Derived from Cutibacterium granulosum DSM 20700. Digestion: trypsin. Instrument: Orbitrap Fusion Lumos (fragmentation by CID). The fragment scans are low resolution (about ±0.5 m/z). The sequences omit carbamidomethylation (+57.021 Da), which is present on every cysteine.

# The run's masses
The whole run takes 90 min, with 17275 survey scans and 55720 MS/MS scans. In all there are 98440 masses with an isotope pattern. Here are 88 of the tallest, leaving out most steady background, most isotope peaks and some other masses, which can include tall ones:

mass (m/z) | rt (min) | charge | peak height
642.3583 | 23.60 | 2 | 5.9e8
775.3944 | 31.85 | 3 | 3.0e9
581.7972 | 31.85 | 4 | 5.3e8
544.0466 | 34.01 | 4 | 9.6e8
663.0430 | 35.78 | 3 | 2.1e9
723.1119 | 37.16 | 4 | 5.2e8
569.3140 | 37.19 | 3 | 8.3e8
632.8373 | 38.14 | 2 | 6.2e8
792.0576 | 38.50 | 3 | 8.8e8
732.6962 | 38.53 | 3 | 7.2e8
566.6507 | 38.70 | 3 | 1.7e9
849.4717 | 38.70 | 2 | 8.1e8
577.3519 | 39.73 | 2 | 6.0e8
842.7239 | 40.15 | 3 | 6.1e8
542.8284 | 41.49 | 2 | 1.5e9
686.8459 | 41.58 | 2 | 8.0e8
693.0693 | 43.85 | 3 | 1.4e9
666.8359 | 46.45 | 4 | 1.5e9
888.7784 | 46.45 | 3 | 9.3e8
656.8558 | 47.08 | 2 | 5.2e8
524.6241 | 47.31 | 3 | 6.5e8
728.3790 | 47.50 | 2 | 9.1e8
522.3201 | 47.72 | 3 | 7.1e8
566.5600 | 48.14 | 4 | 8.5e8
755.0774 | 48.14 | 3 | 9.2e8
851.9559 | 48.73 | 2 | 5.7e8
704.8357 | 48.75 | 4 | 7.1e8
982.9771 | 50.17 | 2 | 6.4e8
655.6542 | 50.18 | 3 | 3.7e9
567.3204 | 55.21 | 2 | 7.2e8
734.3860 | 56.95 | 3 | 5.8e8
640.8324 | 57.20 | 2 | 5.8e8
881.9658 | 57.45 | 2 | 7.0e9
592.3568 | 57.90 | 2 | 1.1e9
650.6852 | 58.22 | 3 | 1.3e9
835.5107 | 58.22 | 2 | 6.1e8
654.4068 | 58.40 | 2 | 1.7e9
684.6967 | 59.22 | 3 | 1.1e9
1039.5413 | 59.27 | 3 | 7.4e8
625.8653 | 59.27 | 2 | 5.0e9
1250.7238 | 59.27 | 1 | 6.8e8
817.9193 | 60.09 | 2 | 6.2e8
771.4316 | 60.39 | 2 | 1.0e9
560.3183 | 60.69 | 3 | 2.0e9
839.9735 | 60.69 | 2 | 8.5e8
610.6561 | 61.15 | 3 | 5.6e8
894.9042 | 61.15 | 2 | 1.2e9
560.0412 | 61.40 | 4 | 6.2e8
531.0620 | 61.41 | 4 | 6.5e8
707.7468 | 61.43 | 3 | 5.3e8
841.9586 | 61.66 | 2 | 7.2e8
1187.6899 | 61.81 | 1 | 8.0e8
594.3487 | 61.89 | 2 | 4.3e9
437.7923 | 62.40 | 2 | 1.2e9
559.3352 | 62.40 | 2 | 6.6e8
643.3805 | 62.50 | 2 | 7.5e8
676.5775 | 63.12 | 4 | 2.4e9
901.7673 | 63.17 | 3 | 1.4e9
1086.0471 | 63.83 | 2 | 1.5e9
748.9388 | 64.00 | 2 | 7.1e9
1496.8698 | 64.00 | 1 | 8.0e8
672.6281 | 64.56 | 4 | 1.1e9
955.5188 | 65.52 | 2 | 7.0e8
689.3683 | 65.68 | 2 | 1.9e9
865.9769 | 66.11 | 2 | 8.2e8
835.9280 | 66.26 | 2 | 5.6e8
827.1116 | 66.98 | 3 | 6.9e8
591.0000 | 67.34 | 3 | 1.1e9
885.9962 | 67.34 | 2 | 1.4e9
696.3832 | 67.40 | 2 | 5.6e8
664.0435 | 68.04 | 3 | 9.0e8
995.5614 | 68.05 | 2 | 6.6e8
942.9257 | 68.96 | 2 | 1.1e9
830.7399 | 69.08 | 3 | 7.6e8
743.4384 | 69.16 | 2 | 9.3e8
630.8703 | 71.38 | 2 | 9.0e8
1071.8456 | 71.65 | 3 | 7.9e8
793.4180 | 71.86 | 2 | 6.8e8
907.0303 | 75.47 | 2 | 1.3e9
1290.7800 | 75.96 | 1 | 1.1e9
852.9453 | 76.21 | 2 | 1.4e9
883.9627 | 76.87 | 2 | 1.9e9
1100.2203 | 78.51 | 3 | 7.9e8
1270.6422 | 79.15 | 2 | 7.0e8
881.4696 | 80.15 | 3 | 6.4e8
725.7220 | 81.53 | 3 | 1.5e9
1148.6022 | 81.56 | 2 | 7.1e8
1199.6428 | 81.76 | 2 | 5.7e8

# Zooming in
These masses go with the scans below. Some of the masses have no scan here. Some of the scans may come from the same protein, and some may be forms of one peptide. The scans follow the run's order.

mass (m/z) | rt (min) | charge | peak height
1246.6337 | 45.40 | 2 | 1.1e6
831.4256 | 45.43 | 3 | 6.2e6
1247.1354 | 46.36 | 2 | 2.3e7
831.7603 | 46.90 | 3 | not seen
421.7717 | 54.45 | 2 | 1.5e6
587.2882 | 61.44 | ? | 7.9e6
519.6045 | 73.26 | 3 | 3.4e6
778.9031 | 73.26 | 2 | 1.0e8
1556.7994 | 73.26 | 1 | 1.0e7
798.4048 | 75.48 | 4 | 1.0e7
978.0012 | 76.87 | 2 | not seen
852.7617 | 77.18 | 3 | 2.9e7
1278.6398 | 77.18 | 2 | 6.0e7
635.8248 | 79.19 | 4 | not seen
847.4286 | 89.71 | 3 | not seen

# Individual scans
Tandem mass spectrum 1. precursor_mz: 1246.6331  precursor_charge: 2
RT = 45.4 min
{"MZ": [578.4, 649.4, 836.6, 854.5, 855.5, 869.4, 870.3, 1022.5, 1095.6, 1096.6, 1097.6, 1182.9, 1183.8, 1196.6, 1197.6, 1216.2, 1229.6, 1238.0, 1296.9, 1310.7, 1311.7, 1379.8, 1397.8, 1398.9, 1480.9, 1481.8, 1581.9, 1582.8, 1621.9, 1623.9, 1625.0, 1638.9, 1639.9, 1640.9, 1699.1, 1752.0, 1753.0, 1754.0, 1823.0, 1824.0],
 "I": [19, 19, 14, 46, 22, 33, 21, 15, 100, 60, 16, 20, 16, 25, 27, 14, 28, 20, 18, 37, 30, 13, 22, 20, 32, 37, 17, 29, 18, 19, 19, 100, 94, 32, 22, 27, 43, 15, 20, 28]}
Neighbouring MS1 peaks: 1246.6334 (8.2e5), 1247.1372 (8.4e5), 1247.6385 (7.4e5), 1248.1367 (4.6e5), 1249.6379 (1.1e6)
Match: KVNLGGTAIGTGINTPEGYAATACR [0.90]
Source protein: Aspartate ammonia-lyase (aspA, U1EXG3)
Peaks accounted for: 578.4 -> y5, 649.4 -> y6, 836.6 -> b9-18, 854.5 -> b9, 855.5 -> b9 iso1, 869.4 -> y8, 870.3 -> y8 iso1, 1095.6 -> y10, 1096.6 -> y10 iso1, 1182.9 -> y24^2 or b13, 1196.6 -> y11, 1238.0 -> parent-18^2, 1296.9 -> b14, 1310.7 -> y12, 1311.7 -> y12 iso1, 1379.8 -> b15-18, 1397.8 -> b15, 1398.9 -> b15 iso1, 1480.9 -> y14, 1581.9 -> y15, 1621.9 -> y16-17, 1623.9 -> b17, 1625.0 -> b17 iso1, 1638.9 -> y16, 1639.9 -> y16 iso1, 1752.0 -> y17, 1823.0 -> y18

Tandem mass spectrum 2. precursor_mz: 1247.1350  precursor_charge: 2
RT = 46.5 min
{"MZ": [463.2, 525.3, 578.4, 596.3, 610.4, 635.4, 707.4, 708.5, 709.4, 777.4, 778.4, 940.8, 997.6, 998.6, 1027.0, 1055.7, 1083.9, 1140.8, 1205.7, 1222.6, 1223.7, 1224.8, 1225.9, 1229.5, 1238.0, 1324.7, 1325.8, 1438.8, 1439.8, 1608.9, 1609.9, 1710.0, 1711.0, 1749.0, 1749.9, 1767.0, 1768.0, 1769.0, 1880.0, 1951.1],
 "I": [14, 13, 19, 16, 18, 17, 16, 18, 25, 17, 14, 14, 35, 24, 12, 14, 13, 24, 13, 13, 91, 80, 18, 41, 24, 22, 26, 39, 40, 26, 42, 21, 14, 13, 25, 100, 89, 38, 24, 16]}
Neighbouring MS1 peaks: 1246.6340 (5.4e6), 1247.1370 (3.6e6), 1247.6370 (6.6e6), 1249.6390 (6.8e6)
Match: VNLGGTAIGTGINTPEGYAATACRK via the M+1 peak [0.80] or VN[Deamidated]LGGTAIGTGINTPEGYAATACRK [0.10] or VNLGGTAIGTGIN[Deamidated]TPEGYAATACRK [0.05]
Source protein: Aspartate ammonia-lyase (aspA, U1EXG3)
Peaks accounted for (best match): 525.3 -> b6-17, 596.3 -> b7-17, 635.4 -> y5, 708.5 -> b8-18, 709.4 -> b8-17, 777.4 -> y7, 940.8 -> y18^2 or y8, 997.6 -> y9, 998.6 -> y9 iso1, 1083.9 -> y22^2, 1205.7 -> y11-18, 1223.7 -> y11, 1224.8 -> y11 iso1, 1238.0 -> parent-18^2, 1324.7 -> y12, 1438.8 -> y13, 1439.8 -> y13 iso1, 1608.9 -> y15, 1710.0 -> y16, 1711.0 -> y16 iso1, 1749.0 -> y17-18, 1749.9 -> y17-17, 1767.0 -> y17, 1768.0 -> y17 iso1, 1880.0 -> y18, 1951.1 -> y19

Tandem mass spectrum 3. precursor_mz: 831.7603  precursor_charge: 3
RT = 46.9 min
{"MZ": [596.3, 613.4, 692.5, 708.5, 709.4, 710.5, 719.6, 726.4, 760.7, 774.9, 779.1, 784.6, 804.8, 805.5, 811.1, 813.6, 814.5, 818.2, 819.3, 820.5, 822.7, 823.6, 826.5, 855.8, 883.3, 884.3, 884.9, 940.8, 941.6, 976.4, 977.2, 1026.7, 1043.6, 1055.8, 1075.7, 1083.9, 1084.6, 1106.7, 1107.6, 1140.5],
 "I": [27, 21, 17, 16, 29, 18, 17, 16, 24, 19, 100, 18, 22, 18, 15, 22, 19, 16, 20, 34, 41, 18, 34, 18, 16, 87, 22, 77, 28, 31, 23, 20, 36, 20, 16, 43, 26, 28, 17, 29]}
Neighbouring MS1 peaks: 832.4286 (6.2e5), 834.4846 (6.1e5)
Match: VNLGGTAIGTGINTPEGYAATACRK via the M+1 peak [0.85] or VNLGGTAIGTGIN[Deamidated]TPEGYAATACRK [0.05]
Source protein: Aspartate ammonia-lyase (aspA, U1EXG3)
Peaks accounted for (best match): 613.4 -> b7, 708.5 -> b8-18, 709.4 -> b8-17, 726.4 -> b8, 855.8 -> y16^2, 884.3 -> y17^2, 940.8 -> y18^2, 976.4 -> y19^2, 1026.7 -> y20^2, 1083.9 -> y22^2, 1140.5 -> y23^2

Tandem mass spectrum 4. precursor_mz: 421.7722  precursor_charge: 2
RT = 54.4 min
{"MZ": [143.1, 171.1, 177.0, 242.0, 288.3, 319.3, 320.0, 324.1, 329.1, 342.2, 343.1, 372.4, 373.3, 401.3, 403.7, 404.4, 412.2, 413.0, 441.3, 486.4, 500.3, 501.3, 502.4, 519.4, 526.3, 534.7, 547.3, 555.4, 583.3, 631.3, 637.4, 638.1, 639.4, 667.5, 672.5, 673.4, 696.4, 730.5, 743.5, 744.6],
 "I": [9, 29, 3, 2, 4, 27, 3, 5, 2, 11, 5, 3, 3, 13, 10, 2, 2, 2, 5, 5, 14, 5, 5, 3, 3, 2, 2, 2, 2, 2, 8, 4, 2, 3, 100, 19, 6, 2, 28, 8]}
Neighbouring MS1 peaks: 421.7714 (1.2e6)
Match: VAGELLLK [0.99]
Source protein: Aspartate ammonia-lyase (aspA, U1EXG3)
Peaks accounted for: 143.1 -> a2, 171.1 -> b2, 372.4 -> y7^2, 373.3 -> y3, 486.4 -> y4, 555.4 -> a6, 583.3 -> b6, 672.5 -> y6, 673.4 -> y6 iso1, 696.4 -> b7, 743.5 -> y7, 744.6 -> y7 iso1

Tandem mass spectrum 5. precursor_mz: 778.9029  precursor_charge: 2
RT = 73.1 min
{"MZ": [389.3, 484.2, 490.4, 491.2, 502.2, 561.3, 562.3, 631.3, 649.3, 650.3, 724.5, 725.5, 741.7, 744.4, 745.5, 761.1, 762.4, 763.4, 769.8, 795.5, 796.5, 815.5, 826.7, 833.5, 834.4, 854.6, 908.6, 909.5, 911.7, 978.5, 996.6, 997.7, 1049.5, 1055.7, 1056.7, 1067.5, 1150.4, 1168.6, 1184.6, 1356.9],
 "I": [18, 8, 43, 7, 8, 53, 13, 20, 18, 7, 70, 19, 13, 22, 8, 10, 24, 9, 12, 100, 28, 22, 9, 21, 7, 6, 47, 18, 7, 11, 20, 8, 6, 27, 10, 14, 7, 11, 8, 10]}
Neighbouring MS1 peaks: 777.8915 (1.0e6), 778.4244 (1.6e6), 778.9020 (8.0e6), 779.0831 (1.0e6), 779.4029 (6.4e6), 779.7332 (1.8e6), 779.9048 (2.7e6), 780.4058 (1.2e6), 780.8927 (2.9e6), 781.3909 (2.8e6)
Match: SLGDEFIAYATTLR [0.99]
Source protein: Aspartate ammonia-lyase (aspA, U1EXG3)
Peaks accounted for: 389.3 -> y3, 484.2 -> b5-18, 490.4 -> y4, 491.2 -> y4 iso1, 502.2 -> b5, 561.3 -> y5, 562.3 -> y5 iso1, 631.3 -> b6-18, 649.3 -> b6, 724.5 -> y6, 725.5 -> y6 iso1, 744.4 -> b7-18, 745.5 -> b7-18 iso1, 762.4 -> b7, 763.4 -> b7 iso1, 769.8 -> parent-18^2, 795.5 -> y7, 796.5 -> y7 iso1, 815.5 -> b8-18, 833.5 -> b8, 834.4 -> b8 iso1, 908.6 -> y8, 909.5 -> y8 iso1, 978.5 -> b9-18, 996.6 -> b9, 997.7 -> b9 iso1, 1049.5 -> b10-18, 1055.7 -> y9, 1056.7 -> y9 iso1, 1067.5 -> b10, 1150.4 -> b11-18, 1168.6 -> b11, 1184.6 -> y10, 1356.9 -> y12

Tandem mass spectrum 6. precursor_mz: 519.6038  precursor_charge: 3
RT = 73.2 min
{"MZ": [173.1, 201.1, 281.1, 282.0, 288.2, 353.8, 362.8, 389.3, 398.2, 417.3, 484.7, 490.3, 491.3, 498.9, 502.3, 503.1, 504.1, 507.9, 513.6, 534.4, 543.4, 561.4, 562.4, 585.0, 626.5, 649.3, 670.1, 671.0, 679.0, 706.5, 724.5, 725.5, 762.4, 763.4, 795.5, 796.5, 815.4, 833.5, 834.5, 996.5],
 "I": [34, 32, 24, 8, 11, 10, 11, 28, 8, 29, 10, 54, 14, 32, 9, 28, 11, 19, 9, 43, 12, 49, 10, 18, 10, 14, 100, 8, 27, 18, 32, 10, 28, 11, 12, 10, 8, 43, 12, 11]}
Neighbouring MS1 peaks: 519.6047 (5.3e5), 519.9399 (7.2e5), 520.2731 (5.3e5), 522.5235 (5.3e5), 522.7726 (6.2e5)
Same neutral mass as scan 5, in a different charge state and at about the same time. Shared peaks include scan 5's b7, b8, b9, y3, y4, y5, y6 and y7.
Match: SLGDEFIAYATTLR [0.99]
Source protein: Aspartate ammonia-lyase (aspA, U1EXG3)
Peaks accounted for: 173.1 -> a2, 201.1 -> b2, 288.2 -> y2, 362.8 -> y6^2, 389.3 -> y3, 398.2 -> y7^2, 417.3 -> b8^2, 490.3 -> y4, 491.3 -> y4 iso1, 498.9 -> b9^2, 502.3 -> b5, 534.4 -> b10^2, 543.4 -> y5-18, 561.4 -> y5, 562.4 -> y5 iso1, 585.0 -> b11^2, 626.5 -> b12-18^2, 649.3 -> b6, 670.1 -> y12-18^2, 679.0 -> y12^2, 706.5 -> y6-18, 724.5 -> y6, 725.5 -> y6 iso1, 762.4 -> b7, 763.4 -> b7 iso1, 795.5 -> y7, 815.4 -> b8-18, 833.5 -> b8, 834.5 -> b8 iso1, 996.5 -> b9

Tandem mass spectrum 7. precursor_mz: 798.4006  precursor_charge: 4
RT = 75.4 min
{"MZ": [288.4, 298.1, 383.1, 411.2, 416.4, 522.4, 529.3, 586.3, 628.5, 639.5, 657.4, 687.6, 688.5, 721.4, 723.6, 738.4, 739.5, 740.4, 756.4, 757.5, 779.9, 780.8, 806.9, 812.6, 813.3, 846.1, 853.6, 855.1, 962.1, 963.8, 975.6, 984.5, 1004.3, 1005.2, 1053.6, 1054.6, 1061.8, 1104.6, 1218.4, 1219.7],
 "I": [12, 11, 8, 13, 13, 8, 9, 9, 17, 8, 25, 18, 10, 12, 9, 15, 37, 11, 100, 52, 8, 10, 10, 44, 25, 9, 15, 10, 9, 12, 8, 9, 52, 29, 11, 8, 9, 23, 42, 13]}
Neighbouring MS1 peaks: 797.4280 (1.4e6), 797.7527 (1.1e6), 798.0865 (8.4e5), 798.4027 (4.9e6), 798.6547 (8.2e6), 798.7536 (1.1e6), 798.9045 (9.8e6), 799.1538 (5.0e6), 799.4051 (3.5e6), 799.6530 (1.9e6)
Match: TQLQDAVPMSLGDEFIAYATTLRHEVER [0.90]
Source protein: Aspartate ammonia-lyase (aspA, U1EXG3)
Peaks accounted for: 586.3 -> b5, 639.5 -> b6-18, 657.4 -> b6, 723.6 -> y12^2, 738.4 -> b7-18, 739.5 -> b7-17, 740.4 -> b7-17 iso1, 756.4 -> b7, 757.5 -> b7 iso1, 779.9 -> y13^2, 812.6 -> y21^3, 853.6 -> y14^2 or b8, 975.6 -> y16^2, 984.5 -> b9, 1004.3 -> y17^2, 1053.6 -> b10-18, 1054.6 -> b10-18 iso1, 1218.4 -> y21^2

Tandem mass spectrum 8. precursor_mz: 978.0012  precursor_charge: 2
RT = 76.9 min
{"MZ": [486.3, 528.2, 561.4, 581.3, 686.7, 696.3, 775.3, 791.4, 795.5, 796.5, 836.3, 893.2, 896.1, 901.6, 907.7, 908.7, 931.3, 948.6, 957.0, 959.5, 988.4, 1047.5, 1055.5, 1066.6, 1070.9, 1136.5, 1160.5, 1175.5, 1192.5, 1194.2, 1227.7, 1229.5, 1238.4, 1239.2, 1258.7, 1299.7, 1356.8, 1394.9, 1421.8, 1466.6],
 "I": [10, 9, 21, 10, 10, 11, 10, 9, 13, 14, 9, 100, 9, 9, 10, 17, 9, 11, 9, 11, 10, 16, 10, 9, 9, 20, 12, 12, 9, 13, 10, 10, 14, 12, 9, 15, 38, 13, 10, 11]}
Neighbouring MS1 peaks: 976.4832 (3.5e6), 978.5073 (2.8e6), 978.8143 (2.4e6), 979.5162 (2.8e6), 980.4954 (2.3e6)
Against scan 5, the neutral mass is about 398.20 Da heavier. Shared peaks include that scan's y5, y7, y8, y9 and y12. Moved by the same mass: that scan's b6 to 1047.5 (b10 here), b7 to 1160.5 (b11 here).
Match: AVPMSLGDEFIAYATTLR [0.90]
Source protein: Aspartate ammonia-lyase (aspA, U1EXG3)
Peaks accounted for: 486.3 -> b5, 561.4 -> y5, 581.3 -> b6-18, 795.5 -> y7, 893.2 -> y16^2, 908.7 -> y8, 1047.5 -> b10, 1055.5 -> y9, 1160.5 -> b11, 1299.7 -> y11, 1356.8 -> y12

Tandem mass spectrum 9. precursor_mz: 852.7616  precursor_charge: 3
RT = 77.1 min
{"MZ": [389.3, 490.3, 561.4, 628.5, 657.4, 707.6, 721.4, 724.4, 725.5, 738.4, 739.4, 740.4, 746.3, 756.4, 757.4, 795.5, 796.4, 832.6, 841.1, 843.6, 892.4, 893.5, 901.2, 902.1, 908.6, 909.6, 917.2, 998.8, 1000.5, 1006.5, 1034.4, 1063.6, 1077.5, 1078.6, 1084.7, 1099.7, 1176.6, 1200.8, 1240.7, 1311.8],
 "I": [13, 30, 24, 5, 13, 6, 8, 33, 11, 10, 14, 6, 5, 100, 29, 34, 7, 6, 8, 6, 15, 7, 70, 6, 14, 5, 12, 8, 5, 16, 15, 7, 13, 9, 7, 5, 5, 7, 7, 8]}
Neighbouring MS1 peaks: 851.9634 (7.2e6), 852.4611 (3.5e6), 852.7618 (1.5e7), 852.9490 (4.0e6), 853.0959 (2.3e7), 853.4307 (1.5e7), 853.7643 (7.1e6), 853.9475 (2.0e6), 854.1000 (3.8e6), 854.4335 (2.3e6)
Relative to scan 8, the neutral mass is about 601.28 Da heavier. The peaks in common include scan 8's y5, y7 and y8.
Match: TQLQDAVPM[Oxidation]SLGDEFIAYATTLR [0.90]
Source protein: Aspartate ammonia-lyase (aspA, U1EXG3)
Peaks accounted for: 389.3 -> y3, 490.3 -> y4, 561.4 -> y5, 657.4 -> b6, 724.4 -> y6, 725.5 -> y6 iso1, 738.4 -> b7-18, 739.4 -> b7-17, 740.4 -> b7-17 iso1, 756.4 -> b7, 757.4 -> b7 iso1, 795.5 -> y7, 796.4 -> y7 iso1, 843.6 -> y15-18^2, 901.2 -> y16^2, 908.6 -> y8, 909.6 -> y8 iso1, 917.2 -> b17^2, 998.8 -> b18^2, 1000.5 -> b9, 1034.4 -> b19^2 or y19-18^2, 1084.7 -> b20^2, 1200.8 -> b11

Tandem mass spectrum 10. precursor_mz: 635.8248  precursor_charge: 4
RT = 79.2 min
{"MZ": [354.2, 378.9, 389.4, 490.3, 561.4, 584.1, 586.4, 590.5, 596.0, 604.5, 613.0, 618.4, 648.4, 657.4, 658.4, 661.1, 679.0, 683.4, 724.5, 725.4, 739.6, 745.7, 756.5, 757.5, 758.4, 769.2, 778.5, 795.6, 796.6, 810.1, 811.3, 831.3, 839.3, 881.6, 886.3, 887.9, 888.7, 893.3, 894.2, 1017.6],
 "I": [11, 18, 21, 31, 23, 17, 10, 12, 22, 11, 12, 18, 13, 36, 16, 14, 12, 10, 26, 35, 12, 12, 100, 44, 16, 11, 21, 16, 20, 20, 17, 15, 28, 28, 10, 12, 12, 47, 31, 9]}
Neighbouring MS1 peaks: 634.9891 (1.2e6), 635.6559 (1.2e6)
Against scan 9, the neutral mass is about 15.99 Da lighter. Recurring here: scan 9's b6, b7, y3, y4, y5, y6 and y7. Shifted by that mass, divided by the ion's charge: scan 9's y16^2 to 893.3.
Match: TQLQDAVPMSLGDEFIAYATTLR [0.90]
Source protein: Aspartate ammonia-lyase (aspA, U1EXG3)
Peaks accounted for: 389.4 -> y3, 490.3 -> y4, 561.4 -> y5, 586.4 -> b5, 657.4 -> b6, 658.4 -> b6 iso1, 679.0 -> b13^2 or y12^2, 724.5 -> y6, 756.5 -> b7, 757.5 -> b7 iso1, 778.5 -> y7-17, 795.6 -> y7, 893.3 -> y16^2

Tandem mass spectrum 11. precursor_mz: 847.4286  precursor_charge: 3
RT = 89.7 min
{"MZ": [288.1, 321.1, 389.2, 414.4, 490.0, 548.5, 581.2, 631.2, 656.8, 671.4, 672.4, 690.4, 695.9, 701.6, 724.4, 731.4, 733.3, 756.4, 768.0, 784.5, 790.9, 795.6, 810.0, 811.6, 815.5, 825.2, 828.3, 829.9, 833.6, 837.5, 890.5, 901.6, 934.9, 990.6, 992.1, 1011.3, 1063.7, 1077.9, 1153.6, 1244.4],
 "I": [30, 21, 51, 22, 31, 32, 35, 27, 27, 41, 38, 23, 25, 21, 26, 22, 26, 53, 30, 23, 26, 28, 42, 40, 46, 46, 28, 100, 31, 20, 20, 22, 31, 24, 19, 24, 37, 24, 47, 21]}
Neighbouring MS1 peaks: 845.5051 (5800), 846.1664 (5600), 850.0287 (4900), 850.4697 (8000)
The same neutral mass as scan 10, at another charge, but 11 min later. The peaks in common include scan 10's b7, y3 and y6.
Match: TQLQDAVPMSLGDEFIAYATTLR [0.90]
Source protein: Aspartate ammonia-lyase (aspA, U1EXG3)
Peaks accounted for: 288.1 -> y2, 389.2 -> y3, 724.4 -> y6, 756.4 -> b7, 890.5 -> y8-18, 990.6 -> b18^2

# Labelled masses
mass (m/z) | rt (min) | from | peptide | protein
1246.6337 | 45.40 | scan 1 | KVNLGGTAIGTGINTPEGYAATACR | aspA
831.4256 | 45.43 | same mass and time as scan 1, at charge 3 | KVNLGGTAIGTGINTPEGYAATACR | aspA
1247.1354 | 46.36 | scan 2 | VNLGGTAIGTGINTPEGYAATACRK via the M+1 peak (uncertain) | aspA
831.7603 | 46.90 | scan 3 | VNLGGTAIGTGINTPEGYAATACRK via the M+1 peak | aspA
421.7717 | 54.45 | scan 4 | VAGELLLK | aspA
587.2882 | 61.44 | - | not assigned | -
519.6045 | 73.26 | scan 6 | SLGDEFIAYATTLR | aspA
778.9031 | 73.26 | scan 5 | SLGDEFIAYATTLR | aspA
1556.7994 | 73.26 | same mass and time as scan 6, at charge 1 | SLGDEFIAYATTLR | aspA
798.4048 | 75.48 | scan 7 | TQLQDAVPMSLGDEFIAYATTLRHEVER | aspA
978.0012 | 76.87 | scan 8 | AVPMSLGDEFIAYATTLR | aspA
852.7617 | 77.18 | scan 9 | TQLQDAVPM[Oxidation]SLGDEFIAYATTLR | aspA
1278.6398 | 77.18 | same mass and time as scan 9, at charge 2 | TQLQDAVPM[Oxidation]SLGDEFIAYATTLR | aspA
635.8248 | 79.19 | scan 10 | TQLQDAVPMSLGDEFIAYATTLR | aspA
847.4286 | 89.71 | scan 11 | TQLQDAVPMSLGDEFIAYATTLR | aspA

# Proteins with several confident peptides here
- Scans 1, 2, 3, 4, 5, 6, 7, 8, 9, 10 and 11: 7 peptides of Aspartate ammonia-lyase (aspA, U1EXG3). These scans cover residues 101-128 and 131-163 of its 407 residues.